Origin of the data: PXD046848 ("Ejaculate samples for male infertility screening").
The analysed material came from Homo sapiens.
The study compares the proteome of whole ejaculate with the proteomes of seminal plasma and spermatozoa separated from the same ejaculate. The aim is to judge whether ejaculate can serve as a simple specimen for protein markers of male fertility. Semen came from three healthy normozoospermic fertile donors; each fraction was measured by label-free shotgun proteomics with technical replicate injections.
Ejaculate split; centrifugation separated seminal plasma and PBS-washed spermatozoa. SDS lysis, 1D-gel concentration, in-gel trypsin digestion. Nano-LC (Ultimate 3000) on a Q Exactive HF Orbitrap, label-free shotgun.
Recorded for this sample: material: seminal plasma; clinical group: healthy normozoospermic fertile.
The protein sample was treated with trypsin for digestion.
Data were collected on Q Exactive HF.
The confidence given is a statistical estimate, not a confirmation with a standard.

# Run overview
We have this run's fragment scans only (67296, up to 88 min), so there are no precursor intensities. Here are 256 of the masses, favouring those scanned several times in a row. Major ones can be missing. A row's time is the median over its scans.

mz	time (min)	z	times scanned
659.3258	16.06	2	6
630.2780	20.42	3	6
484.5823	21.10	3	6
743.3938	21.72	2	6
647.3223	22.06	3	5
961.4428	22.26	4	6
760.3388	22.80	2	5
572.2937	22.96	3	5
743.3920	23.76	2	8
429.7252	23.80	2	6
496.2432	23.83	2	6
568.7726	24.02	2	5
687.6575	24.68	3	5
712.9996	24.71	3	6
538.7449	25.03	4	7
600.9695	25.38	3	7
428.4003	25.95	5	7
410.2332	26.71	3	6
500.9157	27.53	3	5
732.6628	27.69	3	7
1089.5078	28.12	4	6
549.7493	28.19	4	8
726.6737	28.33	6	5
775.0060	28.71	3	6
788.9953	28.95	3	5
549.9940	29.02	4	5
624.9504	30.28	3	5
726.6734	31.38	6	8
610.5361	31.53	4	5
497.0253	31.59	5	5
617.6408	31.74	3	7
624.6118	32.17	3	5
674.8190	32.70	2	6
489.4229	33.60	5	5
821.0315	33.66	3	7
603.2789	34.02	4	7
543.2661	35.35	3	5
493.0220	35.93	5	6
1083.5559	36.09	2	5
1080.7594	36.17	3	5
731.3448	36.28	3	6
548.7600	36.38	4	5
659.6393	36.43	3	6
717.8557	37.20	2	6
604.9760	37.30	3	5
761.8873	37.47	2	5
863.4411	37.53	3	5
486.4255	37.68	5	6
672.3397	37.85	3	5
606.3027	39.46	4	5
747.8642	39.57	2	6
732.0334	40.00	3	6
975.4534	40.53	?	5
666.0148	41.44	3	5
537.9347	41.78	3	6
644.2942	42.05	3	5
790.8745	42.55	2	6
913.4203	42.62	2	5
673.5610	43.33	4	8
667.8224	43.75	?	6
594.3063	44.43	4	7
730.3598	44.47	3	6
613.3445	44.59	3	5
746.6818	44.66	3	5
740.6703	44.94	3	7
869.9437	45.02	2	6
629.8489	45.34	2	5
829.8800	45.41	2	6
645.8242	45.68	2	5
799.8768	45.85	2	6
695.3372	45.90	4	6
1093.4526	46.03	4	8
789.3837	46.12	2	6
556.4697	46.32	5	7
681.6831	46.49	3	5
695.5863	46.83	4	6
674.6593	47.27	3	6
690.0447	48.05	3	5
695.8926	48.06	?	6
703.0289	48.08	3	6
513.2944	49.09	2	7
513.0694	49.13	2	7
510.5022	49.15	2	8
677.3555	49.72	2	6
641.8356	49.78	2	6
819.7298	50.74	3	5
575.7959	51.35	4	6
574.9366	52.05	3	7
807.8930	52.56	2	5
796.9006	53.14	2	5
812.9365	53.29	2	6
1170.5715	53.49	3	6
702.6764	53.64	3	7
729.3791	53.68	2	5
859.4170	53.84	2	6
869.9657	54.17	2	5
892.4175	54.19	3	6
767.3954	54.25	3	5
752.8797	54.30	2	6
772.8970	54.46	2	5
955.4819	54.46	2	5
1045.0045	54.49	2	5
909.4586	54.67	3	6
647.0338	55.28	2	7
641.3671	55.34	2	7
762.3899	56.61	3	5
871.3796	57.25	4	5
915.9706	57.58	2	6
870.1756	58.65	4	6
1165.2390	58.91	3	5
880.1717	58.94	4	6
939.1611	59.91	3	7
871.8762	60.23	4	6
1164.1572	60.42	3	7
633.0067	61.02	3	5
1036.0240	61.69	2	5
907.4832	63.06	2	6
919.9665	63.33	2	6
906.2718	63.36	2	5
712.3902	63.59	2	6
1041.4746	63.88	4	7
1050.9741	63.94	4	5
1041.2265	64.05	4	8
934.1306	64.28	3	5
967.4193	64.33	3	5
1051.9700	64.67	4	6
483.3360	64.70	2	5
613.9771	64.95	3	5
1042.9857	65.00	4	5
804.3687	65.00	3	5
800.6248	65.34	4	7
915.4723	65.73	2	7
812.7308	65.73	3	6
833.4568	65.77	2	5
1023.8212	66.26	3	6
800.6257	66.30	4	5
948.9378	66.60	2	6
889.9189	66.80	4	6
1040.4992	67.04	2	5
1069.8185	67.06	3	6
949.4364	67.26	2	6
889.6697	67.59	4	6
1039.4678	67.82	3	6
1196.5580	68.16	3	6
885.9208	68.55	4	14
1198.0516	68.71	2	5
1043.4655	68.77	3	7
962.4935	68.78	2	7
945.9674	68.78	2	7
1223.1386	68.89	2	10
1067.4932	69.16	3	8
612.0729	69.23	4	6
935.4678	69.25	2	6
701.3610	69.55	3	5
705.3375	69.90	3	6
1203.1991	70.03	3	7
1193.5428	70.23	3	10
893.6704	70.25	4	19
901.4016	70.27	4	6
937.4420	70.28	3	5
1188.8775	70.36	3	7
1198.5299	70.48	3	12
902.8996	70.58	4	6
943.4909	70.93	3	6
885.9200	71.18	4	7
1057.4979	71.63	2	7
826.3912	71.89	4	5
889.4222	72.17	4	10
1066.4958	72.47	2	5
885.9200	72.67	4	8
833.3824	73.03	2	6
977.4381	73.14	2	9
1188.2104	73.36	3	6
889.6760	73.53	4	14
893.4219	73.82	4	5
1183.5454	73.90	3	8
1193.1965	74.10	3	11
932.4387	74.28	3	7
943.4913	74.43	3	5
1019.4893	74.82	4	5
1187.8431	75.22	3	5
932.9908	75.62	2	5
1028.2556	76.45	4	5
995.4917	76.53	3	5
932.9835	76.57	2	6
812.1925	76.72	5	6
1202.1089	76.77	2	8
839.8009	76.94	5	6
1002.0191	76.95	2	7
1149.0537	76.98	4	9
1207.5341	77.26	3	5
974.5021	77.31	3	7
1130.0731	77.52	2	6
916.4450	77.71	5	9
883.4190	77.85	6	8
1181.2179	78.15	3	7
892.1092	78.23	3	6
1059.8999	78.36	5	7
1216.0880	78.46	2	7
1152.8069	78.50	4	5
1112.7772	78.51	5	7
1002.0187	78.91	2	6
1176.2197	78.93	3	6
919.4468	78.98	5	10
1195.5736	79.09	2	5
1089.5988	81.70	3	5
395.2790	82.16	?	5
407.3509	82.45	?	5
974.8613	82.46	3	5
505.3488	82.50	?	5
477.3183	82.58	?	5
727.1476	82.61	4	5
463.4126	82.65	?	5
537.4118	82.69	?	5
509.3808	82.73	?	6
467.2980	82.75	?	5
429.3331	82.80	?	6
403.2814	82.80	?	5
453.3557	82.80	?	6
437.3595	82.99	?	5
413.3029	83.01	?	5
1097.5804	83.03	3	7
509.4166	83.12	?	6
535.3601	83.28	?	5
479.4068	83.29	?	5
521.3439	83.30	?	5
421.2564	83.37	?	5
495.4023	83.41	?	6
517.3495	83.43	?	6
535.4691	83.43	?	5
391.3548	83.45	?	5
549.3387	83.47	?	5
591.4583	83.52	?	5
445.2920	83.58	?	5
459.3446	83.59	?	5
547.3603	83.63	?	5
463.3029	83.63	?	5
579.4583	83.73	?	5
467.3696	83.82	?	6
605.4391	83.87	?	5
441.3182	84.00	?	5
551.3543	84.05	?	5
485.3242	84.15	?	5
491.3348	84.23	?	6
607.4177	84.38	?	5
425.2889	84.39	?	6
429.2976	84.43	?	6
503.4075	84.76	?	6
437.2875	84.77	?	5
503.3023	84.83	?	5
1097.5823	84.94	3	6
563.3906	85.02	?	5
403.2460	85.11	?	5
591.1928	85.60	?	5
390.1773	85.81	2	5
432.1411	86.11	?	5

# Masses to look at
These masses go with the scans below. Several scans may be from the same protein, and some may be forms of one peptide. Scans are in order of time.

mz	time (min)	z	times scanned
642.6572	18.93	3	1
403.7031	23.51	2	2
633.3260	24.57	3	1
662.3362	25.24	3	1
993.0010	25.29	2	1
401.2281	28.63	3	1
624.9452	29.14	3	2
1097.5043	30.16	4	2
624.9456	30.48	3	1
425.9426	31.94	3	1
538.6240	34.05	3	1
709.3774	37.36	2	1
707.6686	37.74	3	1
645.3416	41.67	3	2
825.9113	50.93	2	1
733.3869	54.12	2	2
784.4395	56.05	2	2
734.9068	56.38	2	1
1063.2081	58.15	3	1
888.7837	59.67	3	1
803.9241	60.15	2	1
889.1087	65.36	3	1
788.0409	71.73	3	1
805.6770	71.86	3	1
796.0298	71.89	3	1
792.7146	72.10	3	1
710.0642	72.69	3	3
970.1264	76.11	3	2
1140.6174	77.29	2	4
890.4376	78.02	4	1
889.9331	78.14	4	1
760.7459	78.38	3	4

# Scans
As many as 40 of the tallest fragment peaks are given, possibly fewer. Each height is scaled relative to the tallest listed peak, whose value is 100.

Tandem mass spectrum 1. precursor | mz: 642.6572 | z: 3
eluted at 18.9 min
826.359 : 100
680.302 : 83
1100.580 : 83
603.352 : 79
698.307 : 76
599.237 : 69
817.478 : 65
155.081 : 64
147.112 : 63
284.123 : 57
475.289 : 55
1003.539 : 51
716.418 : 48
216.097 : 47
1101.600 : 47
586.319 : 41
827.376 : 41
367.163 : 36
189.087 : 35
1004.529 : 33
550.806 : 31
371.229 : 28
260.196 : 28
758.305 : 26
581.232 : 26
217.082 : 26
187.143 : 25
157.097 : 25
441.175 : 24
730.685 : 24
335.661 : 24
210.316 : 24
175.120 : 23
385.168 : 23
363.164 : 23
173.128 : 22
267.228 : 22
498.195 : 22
Putative peptide: TSDHGTVQPGETIQSQIK (prob. 99%)
Assignments:
- 147.112: y1
- 155.081: internal-PG
- 189.087: b2
- 216.097: internal-QS
- 260.196: y2
- 284.123: internal-PGE
- 371.229: y3-NH3
- 385.168: internal-PGET
- 441.175: b4
- 475.289: y4
- 498.195: b5
- 550.806: y10^2+
- 581.232: b6-H2O
- 586.319: y5-NH3
- 599.237: b6
- 603.352: y5
- 680.302: b7-H2O
- 698.307: b7
- 716.418: y6
- 817.478: y7
- 826.359: b8
- 1003.539: y9
- 1100.580: y10

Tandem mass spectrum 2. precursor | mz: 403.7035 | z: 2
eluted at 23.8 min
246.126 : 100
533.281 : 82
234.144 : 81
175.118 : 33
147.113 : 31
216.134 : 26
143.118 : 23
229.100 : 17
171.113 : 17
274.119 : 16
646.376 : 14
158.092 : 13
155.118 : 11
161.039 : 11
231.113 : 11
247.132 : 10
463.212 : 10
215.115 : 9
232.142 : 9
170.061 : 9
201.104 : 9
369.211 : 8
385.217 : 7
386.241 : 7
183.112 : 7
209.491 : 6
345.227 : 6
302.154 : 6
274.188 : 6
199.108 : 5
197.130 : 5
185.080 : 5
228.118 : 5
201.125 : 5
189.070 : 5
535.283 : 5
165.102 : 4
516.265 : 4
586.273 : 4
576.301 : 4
Putative peptide: C(cam)LMGLGR (prob. 98%)
Assignments:
- 143.118: internal-GL-CO
- 158.092: y1-NH3
- 171.113: internal-GL
- 175.118: y1
- 189.070: internal-MG
- 215.115: y2-NH3
- 232.142: y2
- 246.126: a2
- 274.119: b2
- 302.154: internal-LMG
- 345.227: y3
- 385.217: y4-NH3
- 516.265: y5-NH3
- 533.281: y5
- 646.376: y6

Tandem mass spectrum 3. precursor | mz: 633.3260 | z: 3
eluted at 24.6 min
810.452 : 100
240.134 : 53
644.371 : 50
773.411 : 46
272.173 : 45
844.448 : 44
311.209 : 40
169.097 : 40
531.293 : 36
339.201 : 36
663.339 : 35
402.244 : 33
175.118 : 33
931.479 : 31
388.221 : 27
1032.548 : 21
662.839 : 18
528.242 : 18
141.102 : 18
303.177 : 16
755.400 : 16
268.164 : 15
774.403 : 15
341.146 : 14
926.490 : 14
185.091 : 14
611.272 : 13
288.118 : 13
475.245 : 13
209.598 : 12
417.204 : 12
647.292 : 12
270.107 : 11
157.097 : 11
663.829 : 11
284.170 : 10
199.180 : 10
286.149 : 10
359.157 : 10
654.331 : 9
Putative peptide: APAVPSGTGQTSAELEVQR (prob. 99%)
Assignments:
- 141.102: a2
- 157.097: internal-PS-CO
- 169.097: b2
- 175.118: y1
- 185.091: internal-PS
- 240.134: b3
- 268.164: internal-PAV
- 270.107: internal-SAE-H2O
- 286.149: y2-NH3
- 288.118: internal-SAE
- 303.177: y2
- 311.209: a4
- 339.201: b4
- 402.244: y3
- 528.242: internal-PSGTGQ
- 531.293: y4
- 644.371: y5
- 663.339: b8-H2O
- 755.400: y6-H2O
- 773.411: y6
- 844.448: y7
- 931.479: y8

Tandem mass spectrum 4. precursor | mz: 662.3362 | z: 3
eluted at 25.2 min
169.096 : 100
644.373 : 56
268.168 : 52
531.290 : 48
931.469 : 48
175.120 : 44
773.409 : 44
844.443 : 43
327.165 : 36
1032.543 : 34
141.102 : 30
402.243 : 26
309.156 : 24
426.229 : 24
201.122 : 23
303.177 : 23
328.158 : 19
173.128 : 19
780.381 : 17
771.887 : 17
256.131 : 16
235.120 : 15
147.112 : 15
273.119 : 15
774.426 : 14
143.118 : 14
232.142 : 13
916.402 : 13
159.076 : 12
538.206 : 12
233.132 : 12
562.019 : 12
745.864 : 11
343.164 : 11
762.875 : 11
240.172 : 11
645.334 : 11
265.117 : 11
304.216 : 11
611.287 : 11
Against scan 3, this peptide measures about 87.03 Da heavier. Shared peaks include that scan's y1, y2, y3, y4, y5, y6, y7 and y8. Moved by the same mass: that scan's b2 to 256.131 (b3 here), b3 to 327.165 (b4 here), b4 to 426.229 (b5 here).
Putative peptide: SAPAVPSGTGQTSAELEVQR (prob. 99%)
Assignments:
- 141.102: internal-AP-CO
- 159.076: b2
- 169.096: internal-AP
- 175.120: y1
- 256.131: b3
- 303.177: y2
- 309.156: b4-H2O
- 327.165: b4
- 402.243: y3
- 426.229: b5
- 531.290: y4
- 644.373: y5
- 771.887: y15-NH3^2+
- 773.409: y6
- 780.381: y15^2+
- 844.443: y7
- 931.469: y8
- 1032.543: y9

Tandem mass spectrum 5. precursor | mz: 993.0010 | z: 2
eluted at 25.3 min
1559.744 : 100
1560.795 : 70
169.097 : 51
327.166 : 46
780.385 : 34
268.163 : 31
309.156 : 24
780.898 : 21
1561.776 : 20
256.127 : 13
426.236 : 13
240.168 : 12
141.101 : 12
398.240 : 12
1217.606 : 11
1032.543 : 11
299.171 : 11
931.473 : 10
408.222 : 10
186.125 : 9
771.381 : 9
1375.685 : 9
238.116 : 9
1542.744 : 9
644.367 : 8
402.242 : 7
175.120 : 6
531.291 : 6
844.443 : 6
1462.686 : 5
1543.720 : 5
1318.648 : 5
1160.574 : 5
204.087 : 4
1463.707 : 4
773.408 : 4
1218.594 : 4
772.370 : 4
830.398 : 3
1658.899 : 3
Same neutral mass as scan 4, in a different charge state and at about the same time. Recurring here: scan 4's y3, y4, y5, y6, y7, y8, y9 and y15^2+.
Putative peptide: SAPAVPSGTGQTSAELEVQR (prob. 99%)
Assignments:
- 141.101: internal-AP-CO
- 169.097: internal-AP
- 175.120: y1
- 238.116: b3-H2O
- 256.127: b3
- 268.163: internal-PAV
- 299.171: a4
- 309.156: b4-H2O
- 327.166: b4
- 398.240: a5
- 402.242: y3
- 408.222: b5-H2O
- 426.236: b5
- 531.291: y4
- 644.367: y5
- 771.381: y15-H2O^2+
- 773.408: y6
- 780.385: y15^2+
- 844.443: y7
- 931.473: y8
- 1032.543: y9
- 1160.574: y10
- 1217.606: y11
- 1318.648: y12
- 1375.685: y13
- 1462.686: y14
- 1542.744: y15-NH3
- 1559.744: y15

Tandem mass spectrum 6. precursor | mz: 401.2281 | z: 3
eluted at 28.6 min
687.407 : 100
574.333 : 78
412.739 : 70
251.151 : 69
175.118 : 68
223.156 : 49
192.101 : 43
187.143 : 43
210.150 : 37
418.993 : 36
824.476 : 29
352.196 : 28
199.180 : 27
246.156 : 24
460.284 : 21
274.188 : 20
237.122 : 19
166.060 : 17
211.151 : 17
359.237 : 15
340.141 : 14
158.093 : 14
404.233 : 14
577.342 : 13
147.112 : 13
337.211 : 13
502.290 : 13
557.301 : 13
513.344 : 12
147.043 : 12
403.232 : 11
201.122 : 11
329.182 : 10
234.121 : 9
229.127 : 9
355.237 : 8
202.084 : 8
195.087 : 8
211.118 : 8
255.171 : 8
Putative peptide: YTLHINTLAR (prob. 99%)
Assignments:
- 158.093: y1-NH3
- 175.118: y1
- 223.156: internal-LH-CO
- 229.127: y2-NH3
- 237.122: a2
- 246.156: y2
- 251.151: internal-LH
- 329.182: internal-INT
- 352.196: internal-TLH
- 359.237: y3
- 404.233: y7-NH3^2+
- 412.739: y7^2+
- 460.284: y4
- 557.301: y5-NH3
- 574.333: y5
- 687.407: y6
- 824.476: y7

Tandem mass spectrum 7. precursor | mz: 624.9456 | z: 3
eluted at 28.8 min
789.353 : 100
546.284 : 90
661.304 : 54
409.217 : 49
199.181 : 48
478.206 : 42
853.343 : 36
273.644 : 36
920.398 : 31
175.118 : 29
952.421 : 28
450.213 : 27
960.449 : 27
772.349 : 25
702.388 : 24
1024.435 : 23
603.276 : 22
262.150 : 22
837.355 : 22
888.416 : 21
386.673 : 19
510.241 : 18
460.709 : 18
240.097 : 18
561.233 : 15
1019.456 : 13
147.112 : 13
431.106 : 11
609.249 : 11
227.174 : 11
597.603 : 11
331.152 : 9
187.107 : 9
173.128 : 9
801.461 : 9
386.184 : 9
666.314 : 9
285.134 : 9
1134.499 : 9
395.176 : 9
Putative peptide: LFM(ox)EMADRMAQDGWR (prob. 45%) / LFMEM(ox)ADRMAQDGWR (prob. 15%)
The doubt is over which residue is modified.
Assignments (first sequence):
- 175.118: y1
- 331.152: y5^2+
- 510.241: y8^2+
- 603.276: y10^2+
- 661.304: y5
- 1019.456: y8
- 1134.499: y9

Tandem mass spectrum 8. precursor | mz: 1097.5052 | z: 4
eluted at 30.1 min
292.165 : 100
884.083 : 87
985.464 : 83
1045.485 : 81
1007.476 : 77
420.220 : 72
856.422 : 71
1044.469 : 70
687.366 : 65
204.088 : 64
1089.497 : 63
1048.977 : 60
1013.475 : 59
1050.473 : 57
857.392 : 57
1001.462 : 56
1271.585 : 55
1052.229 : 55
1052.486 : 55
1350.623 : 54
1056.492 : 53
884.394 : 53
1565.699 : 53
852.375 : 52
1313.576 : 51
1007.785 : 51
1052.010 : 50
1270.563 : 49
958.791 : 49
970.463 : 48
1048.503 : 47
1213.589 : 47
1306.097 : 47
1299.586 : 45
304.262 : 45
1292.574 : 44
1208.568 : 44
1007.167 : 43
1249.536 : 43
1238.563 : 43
Putative peptide: unknown

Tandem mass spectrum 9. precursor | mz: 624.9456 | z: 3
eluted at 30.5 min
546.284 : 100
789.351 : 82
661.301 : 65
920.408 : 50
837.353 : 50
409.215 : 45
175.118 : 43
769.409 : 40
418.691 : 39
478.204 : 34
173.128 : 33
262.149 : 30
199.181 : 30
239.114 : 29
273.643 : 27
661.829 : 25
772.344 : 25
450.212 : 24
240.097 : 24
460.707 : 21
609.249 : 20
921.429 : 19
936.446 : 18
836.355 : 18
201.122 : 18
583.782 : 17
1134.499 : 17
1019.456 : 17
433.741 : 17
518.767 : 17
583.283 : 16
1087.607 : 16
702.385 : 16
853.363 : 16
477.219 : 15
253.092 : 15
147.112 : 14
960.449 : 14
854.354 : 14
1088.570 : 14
Putative peptide: unknown

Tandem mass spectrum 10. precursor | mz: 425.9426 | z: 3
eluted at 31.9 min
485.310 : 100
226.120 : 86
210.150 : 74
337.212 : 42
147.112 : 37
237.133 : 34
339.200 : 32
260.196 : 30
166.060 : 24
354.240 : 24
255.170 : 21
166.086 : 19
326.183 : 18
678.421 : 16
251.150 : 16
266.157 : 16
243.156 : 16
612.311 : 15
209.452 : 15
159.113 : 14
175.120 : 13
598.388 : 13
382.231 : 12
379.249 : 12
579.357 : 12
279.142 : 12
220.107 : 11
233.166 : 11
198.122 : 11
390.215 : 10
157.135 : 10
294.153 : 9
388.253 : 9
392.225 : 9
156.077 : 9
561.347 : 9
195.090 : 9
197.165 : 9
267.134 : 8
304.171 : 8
Putative peptide: KHILSVLPQIK (prob. 99%)
Assignments:
- 147.112: y1
- 243.156: y4^2+
- 260.196: y2
- 266.157: b2
- 339.200: internal-LPQ
- 379.249: b3
- 388.253: y3
- 485.310: y4
- 561.347: b5-H2O
- 579.357: b5
- 598.388: y5
- 678.421: b6

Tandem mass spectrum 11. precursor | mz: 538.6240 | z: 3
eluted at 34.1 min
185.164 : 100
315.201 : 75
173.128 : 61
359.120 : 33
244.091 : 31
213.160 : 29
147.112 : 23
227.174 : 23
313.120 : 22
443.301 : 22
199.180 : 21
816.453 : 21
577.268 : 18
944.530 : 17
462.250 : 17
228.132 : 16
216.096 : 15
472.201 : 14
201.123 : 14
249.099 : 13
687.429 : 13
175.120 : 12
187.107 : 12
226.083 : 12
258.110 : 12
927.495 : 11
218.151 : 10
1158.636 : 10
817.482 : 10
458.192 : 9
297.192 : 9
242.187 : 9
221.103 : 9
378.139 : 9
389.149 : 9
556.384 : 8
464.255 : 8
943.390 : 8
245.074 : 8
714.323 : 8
Putative peptide: VLNEDVQEMLKPAK (prob. 99%)
Assignments:
- 147.112: y1
- 185.164: a2
- 201.123: y2-NH3
- 213.160: b2
- 216.096: internal-NE-CO
- 218.151: y2
- 226.083: internal-NE-H2O
- 242.187: internal-LK
- 244.091: internal-NE
- 258.110: internal-QE
- 297.192: y3-H2O
- 315.201: y3
- 359.120: internal-NED
- 389.149: internal-QEM
- 443.301: y4
- 458.192: internal-NEDV
- 464.255: y8-NH3^2+
- 556.384: y5
- 687.429: y6
- 816.453: y7
- 927.495: y8-NH3
- 944.530: y8
- 1158.636: y10

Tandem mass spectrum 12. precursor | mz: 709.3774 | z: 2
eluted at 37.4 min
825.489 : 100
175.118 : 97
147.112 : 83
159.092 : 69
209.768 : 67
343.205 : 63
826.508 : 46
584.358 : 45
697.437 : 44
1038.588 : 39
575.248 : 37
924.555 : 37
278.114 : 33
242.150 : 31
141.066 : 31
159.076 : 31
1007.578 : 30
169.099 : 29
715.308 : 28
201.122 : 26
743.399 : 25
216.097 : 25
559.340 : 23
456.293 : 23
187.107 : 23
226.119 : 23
Putative peptide: ESYNVQLQLPAR (prob. 99%)
Assignments:
- 175.118: y1
- 242.150: internal-QL
- 278.114: internal-YN
- 343.205: y3
- 456.293: y4
- 575.248: b5-H2O
- 584.358: y5
- 697.437: y6
- 825.489: y7
- 924.555: y8
- 1038.588: y9

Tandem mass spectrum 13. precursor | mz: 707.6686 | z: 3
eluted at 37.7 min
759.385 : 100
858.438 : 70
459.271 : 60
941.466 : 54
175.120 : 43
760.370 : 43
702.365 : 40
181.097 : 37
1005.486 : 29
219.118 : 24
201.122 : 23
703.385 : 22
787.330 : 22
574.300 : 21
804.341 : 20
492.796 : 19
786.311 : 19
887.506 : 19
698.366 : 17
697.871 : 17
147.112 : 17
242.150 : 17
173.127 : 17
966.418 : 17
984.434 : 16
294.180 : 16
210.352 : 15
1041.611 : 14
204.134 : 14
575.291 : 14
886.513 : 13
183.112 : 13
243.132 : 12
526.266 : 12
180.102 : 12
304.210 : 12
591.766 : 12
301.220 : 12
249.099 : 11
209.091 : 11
Putative peptide: QPLSSMC(cam)PTIM(ox)VGQDGQVR picked at isotope +1 (prob. 90%)
Assignments:
- 175.120: y1
- 209.091: b2-NH3
- 459.271: y4
- 574.300: y5
- 702.365: y6
- 759.385: y7
- 787.330: b7-NH3
- 804.341: b7
- 858.438: y8
- 984.434: b9-H2O
- 1005.486: y9

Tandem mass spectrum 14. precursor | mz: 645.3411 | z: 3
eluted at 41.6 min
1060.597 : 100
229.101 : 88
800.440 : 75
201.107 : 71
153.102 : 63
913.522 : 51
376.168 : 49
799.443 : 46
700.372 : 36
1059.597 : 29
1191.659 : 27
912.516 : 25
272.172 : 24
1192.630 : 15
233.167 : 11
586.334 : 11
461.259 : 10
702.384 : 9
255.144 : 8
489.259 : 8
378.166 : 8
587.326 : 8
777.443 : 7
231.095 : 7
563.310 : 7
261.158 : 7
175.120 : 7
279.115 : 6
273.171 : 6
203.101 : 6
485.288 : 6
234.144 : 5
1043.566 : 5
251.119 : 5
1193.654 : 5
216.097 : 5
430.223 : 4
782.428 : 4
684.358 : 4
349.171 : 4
Putative peptide: TSQIQGQVSEVTLTLDSK (prob. 90%)
Assignments:
- 234.144: y2
- 349.171: y3
- 430.223: b4
- 563.310: y5
- 587.326: y11-H2O^2+
- 777.443: y7
- 800.440: y15-H2O^2+
- 1191.659: y11
Probably co-isolated: PMFIVNTNVPR, charge 2, m/z 644.35; its peaks: y1 175.120, b2 229.101, y2 272.172, b3 376.168, y4 485.288, y5 586.334, y6 700.372, y7 799.443, y9 1059.597

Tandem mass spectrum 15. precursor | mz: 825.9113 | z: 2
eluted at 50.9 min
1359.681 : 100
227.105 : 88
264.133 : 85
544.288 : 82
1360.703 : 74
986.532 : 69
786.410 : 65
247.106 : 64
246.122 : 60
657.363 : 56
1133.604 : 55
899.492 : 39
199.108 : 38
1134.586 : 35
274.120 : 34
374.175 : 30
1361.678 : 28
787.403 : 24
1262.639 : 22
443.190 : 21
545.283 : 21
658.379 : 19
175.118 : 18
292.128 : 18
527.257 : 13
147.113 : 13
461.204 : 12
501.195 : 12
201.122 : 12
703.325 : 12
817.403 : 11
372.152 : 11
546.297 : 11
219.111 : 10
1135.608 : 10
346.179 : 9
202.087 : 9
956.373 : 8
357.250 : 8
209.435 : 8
Putative peptide: QYPEFSIELPNTGR (prob. 99%)
Assignments:
- 175.118: y1
- 199.108: internal-PE-CO
- 201.122: internal-SI
- 227.105: internal-PE
- 264.133: a2
- 274.120: b2-H2O
- 292.128: b2
- 372.152: b3-NH3
- 461.204: internal-PEFS
- 501.195: b4-NH3
- 527.257: y5-NH3
- 544.288: y5
- 657.363: y6
- 703.325: internal-PEFSIE
- 786.410: y7
- 817.403: prec-NH3^2+
- 899.492: y8
- 986.532: y9
- 1133.604: y10
- 1262.639: y11
- 1359.681: y12

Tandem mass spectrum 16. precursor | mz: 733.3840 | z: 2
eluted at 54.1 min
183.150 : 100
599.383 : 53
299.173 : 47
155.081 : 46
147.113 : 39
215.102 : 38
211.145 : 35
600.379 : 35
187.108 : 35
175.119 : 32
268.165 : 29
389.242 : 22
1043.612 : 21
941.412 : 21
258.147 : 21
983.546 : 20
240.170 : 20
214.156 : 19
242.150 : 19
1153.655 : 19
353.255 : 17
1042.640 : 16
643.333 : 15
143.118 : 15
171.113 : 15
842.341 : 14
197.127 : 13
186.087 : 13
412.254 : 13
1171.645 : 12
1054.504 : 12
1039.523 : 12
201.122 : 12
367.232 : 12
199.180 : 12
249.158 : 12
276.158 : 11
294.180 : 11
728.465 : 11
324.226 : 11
Putative peptide: IGQLLVC(cam)N(deam)C(cam)IFK (prob. 95%)
Assignments:
- 143.118: a2
- 147.113: y1
- 171.113: b2
- 294.180: y2
- 299.173: b3
- 412.254: b4
- 842.341: y6
- 941.412: y7
- 1054.504: y8

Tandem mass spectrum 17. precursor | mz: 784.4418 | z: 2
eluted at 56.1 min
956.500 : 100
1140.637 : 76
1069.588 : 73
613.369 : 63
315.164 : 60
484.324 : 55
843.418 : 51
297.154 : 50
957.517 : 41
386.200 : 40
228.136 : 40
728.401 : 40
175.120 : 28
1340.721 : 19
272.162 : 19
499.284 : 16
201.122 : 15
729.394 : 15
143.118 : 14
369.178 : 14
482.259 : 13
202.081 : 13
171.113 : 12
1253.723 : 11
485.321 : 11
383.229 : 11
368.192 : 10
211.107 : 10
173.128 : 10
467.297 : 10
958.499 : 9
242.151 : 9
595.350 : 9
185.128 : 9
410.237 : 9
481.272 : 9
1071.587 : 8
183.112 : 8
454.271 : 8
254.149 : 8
Putative peptide: INSLAILDDEPVIR (prob. 99%)
Assignments:
- 173.128: internal-SL-CO
- 175.120: y1
- 183.112: internal-SL-H2O
- 185.128: internal-LA
- 201.122: internal-SL
- 202.081: internal-NS
- 211.107: b2-NH3
- 228.136: b2
- 254.149: internal-SLA-H2O
- 272.162: internal-SLA
- 297.154: b3-H2O
- 315.164: b3
- 386.200: internal-NSLA
- 410.237: b4-H2O
- 467.297: y4-NH3
- 481.272: b5-H2O
- 482.259: b5-NH3
- 484.324: y4
- 499.284: b5
- 595.350: b6-NH3
- 613.369: y5
- 728.401: y6
- 843.418: y7
- 956.500: y8
- 1069.588: y9
- 1140.637: y10
- 1253.723: y11
- 1340.721: y12

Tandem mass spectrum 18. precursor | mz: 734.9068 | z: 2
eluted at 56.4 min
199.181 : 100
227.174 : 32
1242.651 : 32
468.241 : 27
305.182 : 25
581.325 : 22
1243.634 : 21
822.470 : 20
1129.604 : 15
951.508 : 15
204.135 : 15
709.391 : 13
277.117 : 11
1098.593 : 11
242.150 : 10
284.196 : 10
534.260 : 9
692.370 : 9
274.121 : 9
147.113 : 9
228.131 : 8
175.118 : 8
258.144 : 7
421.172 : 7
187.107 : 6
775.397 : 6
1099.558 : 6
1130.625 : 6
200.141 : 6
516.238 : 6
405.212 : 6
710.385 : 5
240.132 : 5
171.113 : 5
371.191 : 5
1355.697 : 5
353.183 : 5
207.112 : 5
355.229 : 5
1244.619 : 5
Putative peptide: ILGSFELQLYTGK (prob. 99%)
Assignments:
- 147.113: y1
- 171.113: internal-LG
- 187.107: y2-NH3
- 199.181: a2
- 204.135: y2
- 227.174: b2
- 240.132: internal-LGS-H2O
- 242.150: internal-LQ
- 258.144: internal-LGS
- 277.117: internal-FE
- 284.196: b3
- 305.182: y3
- 353.183: internal-ELQ-H2O
- 371.191: internal-ELQ
- 405.212: internal-QLY
- 421.172: internal-GSFE
- 468.241: y4
- 581.325: y5
- 692.370: y6-NH3
- 709.391: y6
- 822.470: y7
- 951.508: y8
- 1098.593: y9
- 1242.651: y11
- 1355.697: y12

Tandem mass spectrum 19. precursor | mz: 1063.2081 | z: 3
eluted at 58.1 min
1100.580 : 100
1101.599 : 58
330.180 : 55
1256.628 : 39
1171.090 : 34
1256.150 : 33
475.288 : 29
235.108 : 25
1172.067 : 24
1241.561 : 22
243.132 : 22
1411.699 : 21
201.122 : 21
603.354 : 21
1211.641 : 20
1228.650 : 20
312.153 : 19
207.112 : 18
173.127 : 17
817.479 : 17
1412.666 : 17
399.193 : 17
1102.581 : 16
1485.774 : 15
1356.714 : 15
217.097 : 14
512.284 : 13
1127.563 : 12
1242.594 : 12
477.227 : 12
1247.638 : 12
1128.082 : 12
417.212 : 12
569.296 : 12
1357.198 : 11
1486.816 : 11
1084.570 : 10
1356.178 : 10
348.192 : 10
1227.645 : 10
Against scan 1, the neutral mass is about 1261.65 Da heavier. Recurring here: scan 1's y4, y5, y7 and y10.
Putative peptide: FSLESLGISSLQTSDHGTVQPGETIQSQIK (prob. 90%)
Assignments:
- 173.127: internal-SL-CO
- 201.122: internal-SL
- 207.112: a2
- 217.097: b2-H2O
- 235.108: b2
- 330.180: b3-H2O
- 348.192: b3
- 475.288: y4
- 477.227: b4
- 603.354: y5
- 817.479: y7
- 1100.580: y10
- 1127.563: y21^2+
- 1171.090: y22^2+
- 1211.641: y11-NH3
- 1227.645: y23^2+
- 1228.650: y11
- 1247.638: y24-NH3^2+
- 1256.150: y24^2+
- 1356.178: y26^2+
- 1411.699: y27-H2O^2+
- 1485.774: y14

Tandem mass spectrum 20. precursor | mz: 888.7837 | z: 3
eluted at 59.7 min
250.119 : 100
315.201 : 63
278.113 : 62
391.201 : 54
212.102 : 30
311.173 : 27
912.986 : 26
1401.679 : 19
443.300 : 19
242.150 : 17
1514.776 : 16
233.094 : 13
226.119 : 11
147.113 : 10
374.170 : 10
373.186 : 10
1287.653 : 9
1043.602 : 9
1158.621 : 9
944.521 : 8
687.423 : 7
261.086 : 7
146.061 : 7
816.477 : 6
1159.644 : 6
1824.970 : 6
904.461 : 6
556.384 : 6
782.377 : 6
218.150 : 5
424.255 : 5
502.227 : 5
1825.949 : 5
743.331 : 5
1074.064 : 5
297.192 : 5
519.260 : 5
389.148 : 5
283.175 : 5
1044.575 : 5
Relative to scan 11, this peptide measures about 1050.48 Da heavier. The peaks in common include that scan's y1, y2, y3, y4, y5, y6, y8 and y10.
Putative peptide: NYLQYGTPNVLNEDVQEMLKPAK (prob. 99%)
Assignments:
- 147.113: y1
- 212.102: internal-PN
- 218.150: y2
- 242.150: internal-LQ
- 250.119: a2
- 261.086: b2-NH3
- 278.113: b2
- 297.192: y3-H2O
- 311.173: internal-PNV
- 315.201: y3
- 373.186: b3-H2O
- 374.170: b3-NH3
- 389.148: internal-QEM
- 391.201: b3
- 424.255: internal-PNVL
- 443.300: y4
- 502.227: b4-NH3
- 519.260: b4
- 556.384: y5
- 687.423: y6
- 816.477: y7
- 904.461: y16-NH3^2+
- 912.986: y16^2+
- 944.521: y8
- 1043.602: y9
- 1158.621: y10
- 1287.653: y11
- 1401.679: y12
- 1514.776: y13
- 1824.970: y16

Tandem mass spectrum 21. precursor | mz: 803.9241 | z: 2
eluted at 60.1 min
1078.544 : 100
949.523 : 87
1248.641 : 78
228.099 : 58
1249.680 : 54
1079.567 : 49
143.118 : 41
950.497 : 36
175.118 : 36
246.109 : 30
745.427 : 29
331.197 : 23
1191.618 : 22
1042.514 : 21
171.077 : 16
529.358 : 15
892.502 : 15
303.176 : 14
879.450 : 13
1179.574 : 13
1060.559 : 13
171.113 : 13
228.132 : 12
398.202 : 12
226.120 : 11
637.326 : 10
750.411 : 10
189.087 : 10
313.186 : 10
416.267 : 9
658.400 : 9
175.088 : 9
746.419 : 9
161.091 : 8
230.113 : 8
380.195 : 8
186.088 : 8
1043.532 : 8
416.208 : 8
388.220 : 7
Putative peptide: STGIGIEGFSELIQR (prob. 99%)
Assignments:
- 143.118: internal-GI-CO
- 161.091: a2
- 171.077: b2-H2O
- 171.113: internal-GI
- 175.118: y1
- 189.087: b2
- 228.099: b3-H2O
- 228.132: internal-GIG
- 246.109: b3
- 303.176: y2
- 388.220: a5
- 398.202: b5-H2O
- 416.208: b5
- 416.267: y3
- 658.400: y5
- 745.427: y6
- 892.502: y7
- 949.523: y8
- 1060.559: y9-H2O
- 1078.544: y9
- 1191.618: y10
- 1248.641: y11

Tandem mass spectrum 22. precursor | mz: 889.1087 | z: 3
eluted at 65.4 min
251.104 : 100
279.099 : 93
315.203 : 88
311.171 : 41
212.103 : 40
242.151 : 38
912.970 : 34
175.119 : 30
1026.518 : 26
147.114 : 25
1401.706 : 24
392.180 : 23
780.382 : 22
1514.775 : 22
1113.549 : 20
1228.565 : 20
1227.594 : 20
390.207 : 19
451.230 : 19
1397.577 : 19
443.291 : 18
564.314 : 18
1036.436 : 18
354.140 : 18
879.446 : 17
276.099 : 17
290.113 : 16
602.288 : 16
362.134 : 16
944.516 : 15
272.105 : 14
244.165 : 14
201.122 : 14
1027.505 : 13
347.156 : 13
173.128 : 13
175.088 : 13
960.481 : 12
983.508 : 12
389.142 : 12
Compared with scan 20, the neutral mass is about 0.98 Da heavier. The peaks in common include that scan's y1, y3, y4, y8, y12, y13 and y16^2+. Shifted by that mass: that scan's b3 to 392.180.
Putative peptide: N(deam)YLQYGTPNVLNEDVQEMLKPAK (prob. 85%)
Assignments:
- 147.114: y1
- 201.122: y2-NH3
- 212.103: internal-PN
- 242.151: internal-LQ
- 251.104: a2
- 279.099: b2
- 311.171: internal-PNV
- 315.203: y3
- 392.180: b3
- 443.291: y4
- 912.970: y16^2+
- 944.516: y8
- 983.508: y18-NH3^2+
- 1401.706: y12
- 1514.775: y13

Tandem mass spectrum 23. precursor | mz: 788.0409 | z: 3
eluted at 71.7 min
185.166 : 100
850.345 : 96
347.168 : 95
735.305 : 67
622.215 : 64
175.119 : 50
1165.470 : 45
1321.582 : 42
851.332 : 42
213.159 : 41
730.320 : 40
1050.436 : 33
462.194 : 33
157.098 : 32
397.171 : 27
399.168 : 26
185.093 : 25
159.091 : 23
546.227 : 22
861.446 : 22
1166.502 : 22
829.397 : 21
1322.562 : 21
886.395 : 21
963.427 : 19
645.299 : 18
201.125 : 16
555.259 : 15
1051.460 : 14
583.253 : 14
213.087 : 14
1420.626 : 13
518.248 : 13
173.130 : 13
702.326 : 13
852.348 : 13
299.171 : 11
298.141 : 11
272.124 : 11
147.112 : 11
Putative peptide: IVPSPDWFVGVDSLDLC(cam)DGDR (prob. 99%)
Assignments:
- 157.098: internal-VG
- 159.091: imm(W)
- 175.119: y1
- 185.093: internal-PS
- 185.166: a2
- 213.087: internal-PD
- 213.159: b2
- 272.124: internal-GVD
- 347.168: y3
- 397.171: internal-PSPD
- 399.168: internal-PDW
- 462.194: y4
- 583.253: y10^2+
- 622.215: y5
- 645.299: internal-PDWFV
- 702.326: internal-PDWFVG
- 730.320: internal-PSPDWF
- 735.305: y6
- 850.345: y7
- 963.427: y8
- 1050.436: y9
- 1165.470: y10
- 1321.582: y12
- 1420.626: y13

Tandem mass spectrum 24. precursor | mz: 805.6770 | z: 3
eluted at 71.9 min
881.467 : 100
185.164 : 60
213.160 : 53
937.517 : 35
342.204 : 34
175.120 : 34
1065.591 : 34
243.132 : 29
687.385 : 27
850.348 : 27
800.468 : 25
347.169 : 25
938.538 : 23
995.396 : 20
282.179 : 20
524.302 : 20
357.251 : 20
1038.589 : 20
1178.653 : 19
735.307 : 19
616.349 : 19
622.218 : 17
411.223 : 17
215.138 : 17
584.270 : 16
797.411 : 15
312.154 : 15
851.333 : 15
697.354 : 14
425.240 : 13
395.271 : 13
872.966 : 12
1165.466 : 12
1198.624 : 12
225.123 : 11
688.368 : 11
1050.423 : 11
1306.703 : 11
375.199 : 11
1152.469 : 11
Putative peptide: IVPSPDWFVGVDSLDLC(cam)DGDR with an iron(III) ion in place of three protons (+52.911 Da); the site is not settled (prob. 40%)
Assignments:
- 175.120: y1
- 185.164: a2
- 213.160: b2
- 342.204: internal-LDL
- 347.169: y3
- 622.218: y5
- 735.307: y6
- 850.348: y7
- 995.396: b8
- 1165.466: y10

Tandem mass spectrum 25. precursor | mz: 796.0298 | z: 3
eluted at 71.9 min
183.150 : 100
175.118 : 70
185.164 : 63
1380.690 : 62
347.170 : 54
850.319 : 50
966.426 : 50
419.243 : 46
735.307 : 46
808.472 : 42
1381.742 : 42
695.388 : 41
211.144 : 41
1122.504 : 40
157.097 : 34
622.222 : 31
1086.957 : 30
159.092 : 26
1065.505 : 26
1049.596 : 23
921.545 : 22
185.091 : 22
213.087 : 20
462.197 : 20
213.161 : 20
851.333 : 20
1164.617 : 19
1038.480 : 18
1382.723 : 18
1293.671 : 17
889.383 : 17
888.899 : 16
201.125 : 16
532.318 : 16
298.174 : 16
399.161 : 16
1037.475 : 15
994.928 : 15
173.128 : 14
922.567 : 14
Putative peptide: IVPSPDWFVGVDSLDLC(cam)DGDR and an aluminium ion in place of three protons (+23.958 Da), position not fixed by the fragments (prob. 40%)
Assignments:
- 159.092: imm(W)
- 175.118: y1
- 185.164: a2
- 213.161: b2
- 347.170: y3
- 462.197: y4
- 622.222: y5
- 735.307: y6
- 966.426: b8
- 1065.505: b9
- 1122.504: b10

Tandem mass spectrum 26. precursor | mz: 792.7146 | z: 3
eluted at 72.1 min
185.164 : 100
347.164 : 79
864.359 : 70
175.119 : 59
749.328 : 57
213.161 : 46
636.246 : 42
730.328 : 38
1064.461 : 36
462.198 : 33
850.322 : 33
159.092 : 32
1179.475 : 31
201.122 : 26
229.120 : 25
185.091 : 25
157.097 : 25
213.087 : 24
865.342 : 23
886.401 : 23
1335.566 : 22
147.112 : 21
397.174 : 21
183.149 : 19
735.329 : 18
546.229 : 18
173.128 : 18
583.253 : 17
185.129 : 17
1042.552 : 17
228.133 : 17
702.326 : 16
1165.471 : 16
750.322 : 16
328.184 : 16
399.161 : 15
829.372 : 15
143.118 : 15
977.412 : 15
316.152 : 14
Compared with scan 23, this peptide measures about 14.02 Da heavier. Recurring here: scan 23's b2, y1, y3 and y4. Shifted by that mass: scan 23's y5 to 636.246, y6 to 749.328, y7 to 864.359, y9 to 1064.461, y10 to 1179.475.
Putative peptide: IVPSPDWFVGVDSLDLC(pam)DGDR (prob. 90%)
Assignments:
- 157.097: internal-VG
- 159.092: imm(W)
- 173.128: internal-SL-CO
- 175.119: y1
- 185.091: internal-PS
- 185.164: a2
- 201.122: internal-SL
- 213.087: internal-PD
- 213.161: b2
- 229.120: internal-LD
- 316.152: internal-DSL
- 347.164: y3
- 397.174: internal-PSPD
- 462.198: y4
- 583.253: internal-PSPDW
- 636.246: y5
- 702.326: internal-PDWFVG
- 749.328: y6
- 864.359: y7
- 1064.461: y9
- 1179.475: y10
- 1335.566: y12

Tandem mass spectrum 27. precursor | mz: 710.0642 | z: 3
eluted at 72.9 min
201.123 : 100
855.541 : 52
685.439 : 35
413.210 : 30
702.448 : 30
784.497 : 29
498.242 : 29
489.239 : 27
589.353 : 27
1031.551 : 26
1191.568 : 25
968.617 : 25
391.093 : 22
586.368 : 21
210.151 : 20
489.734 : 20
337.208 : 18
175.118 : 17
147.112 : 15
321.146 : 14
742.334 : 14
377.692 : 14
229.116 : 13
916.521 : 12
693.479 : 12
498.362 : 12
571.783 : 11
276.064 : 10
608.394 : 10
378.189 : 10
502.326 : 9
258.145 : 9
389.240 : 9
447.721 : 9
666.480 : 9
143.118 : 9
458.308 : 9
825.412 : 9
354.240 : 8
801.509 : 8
Putative peptide: HHHTQIASTFIAVVQAIVR (prob. 99%)
Assignments:
- 175.118: y1
- 321.146: b5^2+
- 377.692: b6^2+
- 413.210: b7^2+
- 447.721: b8-H2O^2+
- 458.308: y4
- 498.242: b9-H2O^2+
- 571.783: b10-H2O^2+
- 586.368: y5
- 685.439: y6
- 784.497: y7
- 825.412: b7
- 855.541: y8
- 968.617: y9

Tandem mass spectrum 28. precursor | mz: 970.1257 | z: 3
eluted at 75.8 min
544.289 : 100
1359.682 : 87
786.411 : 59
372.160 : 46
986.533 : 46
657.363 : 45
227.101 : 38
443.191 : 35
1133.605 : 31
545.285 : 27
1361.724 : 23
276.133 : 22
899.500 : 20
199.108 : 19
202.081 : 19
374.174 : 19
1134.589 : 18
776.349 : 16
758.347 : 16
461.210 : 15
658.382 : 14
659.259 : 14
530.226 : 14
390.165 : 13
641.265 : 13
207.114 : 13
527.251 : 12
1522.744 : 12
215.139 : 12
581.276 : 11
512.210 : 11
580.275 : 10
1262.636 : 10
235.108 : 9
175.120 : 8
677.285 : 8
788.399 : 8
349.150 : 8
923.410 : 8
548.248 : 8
Relative to scan 15, the neutral mass is about 1257.55 Da heavier. Recurring here: that scan's y5, y6, y7, y8, y9, y10, y11 and y12.
Putative peptide: EIM(ox)ASEVFTSFQYPEFSIELPNTGR (prob. 99%)
Assignments:
- 175.120: y1
- 199.108: internal-PE-CO
- 207.114: internal-SF-CO
- 215.139: a2
- 227.101: internal-PE
- 235.108: internal-SF
- 276.133: internal-FQ
- 372.160: b3-H2O
- 374.174: internal-PEF
- 390.165: b3
- 443.191: b4-H2O
- 461.210: b4
- 527.251: y5-NH3
- 530.226: b5-H2O
- 544.289: y5
- 548.248: b5
- 657.363: y6
- 659.259: b6-H2O
- 677.285: b6
- 758.347: b7-H2O
- 776.349: b7
- 786.411: y7
- 899.500: y8
- 923.410: b8
- 986.533: y9
- 1133.605: y10
- 1262.636: y11
- 1359.682: y12
- 1522.744: y13

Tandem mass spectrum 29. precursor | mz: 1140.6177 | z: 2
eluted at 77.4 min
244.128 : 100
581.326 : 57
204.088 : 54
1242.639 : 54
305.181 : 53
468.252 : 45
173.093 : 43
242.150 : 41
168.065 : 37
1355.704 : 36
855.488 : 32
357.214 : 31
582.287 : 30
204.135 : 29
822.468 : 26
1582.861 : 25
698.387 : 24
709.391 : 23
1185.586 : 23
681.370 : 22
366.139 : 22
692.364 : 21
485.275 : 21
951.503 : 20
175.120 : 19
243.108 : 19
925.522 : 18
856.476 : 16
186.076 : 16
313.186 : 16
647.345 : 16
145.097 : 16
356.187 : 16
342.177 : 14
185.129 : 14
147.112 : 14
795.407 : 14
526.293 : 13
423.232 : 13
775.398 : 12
Against scan 18, the neutral mass is about 811.42 Da heavier. The peaks in common include that scan's y3, y4, y5, y6, y7, y8, y11 and y12.
Putative peptide: TAALQNVNILGSFELQLYTGK (prob. 99%)
Assignments:
- 145.097: a2
- 147.112: y1
- 173.093: b2
- 185.129: internal-AL
- 204.135: y2
- 242.150: internal-LQ
- 243.108: internal-QN
- 244.128: b3
- 305.181: y3
- 313.186: internal-ALQ
- 342.177: internal-QNV
- 357.214: b4
- 468.252: y4
- 485.275: b5
- 581.326: y5
- 582.287: b6-NH3
- 692.364: y6-NH3
- 698.387: b7
- 709.391: y6
- 795.407: b8-NH3
- 822.468: y7
- 925.522: b9
- 951.503: y8
- 1242.639: y11
- 1355.704: y12
- 1582.861: y14

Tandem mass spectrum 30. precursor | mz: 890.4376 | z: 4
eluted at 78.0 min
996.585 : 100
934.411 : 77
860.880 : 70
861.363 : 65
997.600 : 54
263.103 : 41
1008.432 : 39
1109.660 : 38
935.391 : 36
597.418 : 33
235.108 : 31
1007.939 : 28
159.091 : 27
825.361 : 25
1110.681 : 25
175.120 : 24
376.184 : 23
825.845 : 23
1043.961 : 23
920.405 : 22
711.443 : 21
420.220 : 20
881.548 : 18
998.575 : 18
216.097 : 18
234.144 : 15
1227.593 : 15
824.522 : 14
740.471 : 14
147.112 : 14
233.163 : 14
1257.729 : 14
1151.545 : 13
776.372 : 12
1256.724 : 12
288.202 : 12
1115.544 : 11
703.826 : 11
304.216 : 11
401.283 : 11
Putative peptide: TPAAEHAFEHWQEDAFFASQFLN(deam)GLNPVLIR picked at isotope +2 (prob. 90%)
Assignments:
- 159.091: imm(W)
- 175.120: y1
- 216.097: internal-SQ
- 288.202: y2
- 376.184: internal-FLN(deam)
- 401.283: y3
- 597.418: y5
- 711.443: y6
- 824.522: y7
- 825.361: b14^2+
- 860.880: b15^2+
- 881.548: y8
- 934.411: b16^2+
- 996.585: y9
- 1007.939: b17^2+
- 1008.432: b17^2+ isotope
- 1109.660: y10
- 1256.724: y11
- 1257.729: y11 isotope

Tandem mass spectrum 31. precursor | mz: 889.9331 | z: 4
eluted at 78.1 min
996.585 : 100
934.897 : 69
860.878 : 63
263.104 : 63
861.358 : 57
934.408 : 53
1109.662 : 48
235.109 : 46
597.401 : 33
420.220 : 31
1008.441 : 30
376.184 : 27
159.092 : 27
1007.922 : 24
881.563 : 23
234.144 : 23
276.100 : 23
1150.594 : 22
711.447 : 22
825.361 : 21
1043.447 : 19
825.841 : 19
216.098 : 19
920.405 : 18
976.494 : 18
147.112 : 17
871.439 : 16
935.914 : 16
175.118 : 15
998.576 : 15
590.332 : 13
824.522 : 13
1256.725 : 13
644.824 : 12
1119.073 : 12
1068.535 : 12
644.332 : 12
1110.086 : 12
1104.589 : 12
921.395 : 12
Putative peptide: TPAAEHAFEHWQEDAFFASQFLN(deam)GLNPVLIR (prob. 90%)
Assignments:
- 159.092: imm(W)
- 175.118: y1
- 216.098: internal-SQ
- 376.184: internal-FLN(deam)
- 597.401: y5
- 711.447: y6
- 824.522: y7
- 825.361: b14^2+
- 860.878: b15^2+
- 881.563: y8
- 934.408: b16^2+
- 996.585: y9
- 1007.922: b17^2+
- 1043.447: b18^2+
- 1109.662: y10
- 1256.725: y11

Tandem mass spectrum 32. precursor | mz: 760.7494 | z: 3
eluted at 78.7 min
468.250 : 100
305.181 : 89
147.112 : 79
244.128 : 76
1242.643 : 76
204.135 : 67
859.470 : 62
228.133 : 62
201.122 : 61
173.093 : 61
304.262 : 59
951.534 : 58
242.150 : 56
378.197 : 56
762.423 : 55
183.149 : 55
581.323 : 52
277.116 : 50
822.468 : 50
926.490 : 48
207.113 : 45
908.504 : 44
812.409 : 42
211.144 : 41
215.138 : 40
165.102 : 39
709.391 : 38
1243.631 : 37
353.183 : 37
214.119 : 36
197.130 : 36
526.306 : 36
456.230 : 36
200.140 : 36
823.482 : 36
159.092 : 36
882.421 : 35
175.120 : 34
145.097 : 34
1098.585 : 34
The same neutral mass as scan 29, at another charge. The peaks in common include that scan's y1, y2, y3, y4, y5, y6, y7 and y11.
Putative peptide: TAALQNVNILGSFELQLYTGK (prob. 99%)
Assignments:
- 145.097: a2
- 147.112: y1
- 173.093: b2
- 204.135: y2
- 244.128: b3
- 305.181: y3
- 468.250: y4
- 581.323: y5
- 709.391: y6
- 822.468: y7
- 1098.585: y9
- 1242.643: y11

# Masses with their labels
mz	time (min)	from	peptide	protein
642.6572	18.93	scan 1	TSDHGTVQPGETIQSQIK	TGM4
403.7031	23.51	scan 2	C(cam)LMGLGR	DEFB129
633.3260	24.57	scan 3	APAVPSGTGQTSAELEVQR	SPON2
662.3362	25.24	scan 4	SAPAVPSGTGQTSAELEVQR	SPON2
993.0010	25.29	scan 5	SAPAVPSGTGQTSAELEVQR	SPON2
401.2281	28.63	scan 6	YTLHINTLAR	ALOX15B
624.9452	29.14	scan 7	LFM(ox)EMADRMAQDGWR (only a guess)	NAGA, if the peptide is right
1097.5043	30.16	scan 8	unassigned	-
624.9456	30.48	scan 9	unassigned	-
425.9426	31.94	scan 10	KHILSVLPQIK	DEFB129
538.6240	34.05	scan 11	VLNEDVQEMLKPAK	DEFB129
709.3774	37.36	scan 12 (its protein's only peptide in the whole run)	ESYNVQLQLPAR	NID2 (rests on one peptide)
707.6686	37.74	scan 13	QPLSSMC(cam)PTIM(ox)VGQDGQVR picked at isotope +1	GGT1 (or a close relative)
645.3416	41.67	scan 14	TSQIQGQVSEVTLTLDSK	TGM4
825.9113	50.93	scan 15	QYPEFSIELPNTGR	TGM4
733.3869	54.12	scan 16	IGQLLVC(cam)N(deam)C(cam)IFK	TGM4
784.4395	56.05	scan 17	INSLAILDDEPVIR	TGM4
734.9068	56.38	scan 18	ILGSFELQLYTGK	TGM4
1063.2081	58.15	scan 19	FSLESLGISSLQTSDHGTVQPGETIQSQIK	TGM4
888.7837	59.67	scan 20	NYLQYGTPNVLNEDVQEMLKPAK	DEFB129
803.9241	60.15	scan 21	STGIGIEGFSELIQR	ALOX15B
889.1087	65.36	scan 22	N(deam)YLQYGTPNVLNEDVQEMLKPAK	DEFB129
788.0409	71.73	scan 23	IVPSPDWFVGVDSLDLC(cam)DGDR	SPON2
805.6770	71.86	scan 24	IVPSPDWFVGVDSLDLC(cam)DGDR + an iron(III) ion in place of three protons (+52.911 Da) (site open) (only a guess)	SPON2, if the peptide is right
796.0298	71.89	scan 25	IVPSPDWFVGVDSLDLC(cam)DGDR and an aluminium ion in place of three protons (+23.958 Da), position not fixed by the fragments (only a guess)	SPON2, if the peptide is right
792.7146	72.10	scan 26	IVPSPDWFVGVDSLDLC(pam)DGDR	SPON2
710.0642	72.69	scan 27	HHHTQIASTFIAVVQAIVR	GGT1 (or a close relative)
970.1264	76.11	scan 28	EIM(ox)ASEVFTSFQYPEFSIELPNTGR	TGM4
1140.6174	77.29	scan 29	TAALQNVNILGSFELQLYTGK	TGM4
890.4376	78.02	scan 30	TPAAEHAFEHWQEDAFFASQFLN(deam)GLNPVLIR picked at isotope +2	ALOX15B
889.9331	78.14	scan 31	TPAAEHAFEHWQEDAFFASQFLN(deam)GLNPVLIR	ALOX15B
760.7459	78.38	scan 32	TAALQNVNILGSFELQLYTGK	TGM4

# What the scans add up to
- Scans 1, 14, 15, 16, 17, 18, 19, 28, 29 and 32: 9 peptides of Protein-glutamine gamma-glutamyltransferase 4 (TGM4, P49221). These scans cover residues 498-518, 529-546, 549-562, 574-610 and 622-651 of its 684 residues.
- Scans 2, 10, 11, 20 and 22: 4 peptides of Beta-defensin 129 (DEFB129, Q9H1M3). These scans cover residues 27-33, 65-87 and 96-106 of its 183 residues.
- Scans 3, 4, 5, 23 and 26: 3 peptides of Spondin-2 (SPON2, Q9BUD6). These scans cover residues 125-144 and 155-175 of its 331 residues. Scans 24 and 25 may belong here too.
- Scans 6, 21, 30 and 31: 3 peptides of Polyunsaturated fatty acid lipoxygenase ALOX15B (ALOX15B, O15296). These scans cover residues 222-252, 408-417 and 430-444 of its 676 residues.
- Scans 13 and 27: 2 peptides of Glutathione hydrolase 1 proenzyme (GGT1, P19440). These scans cover residues 448-466 and 531-549 of its 569 residues. Each could also come from a close relative.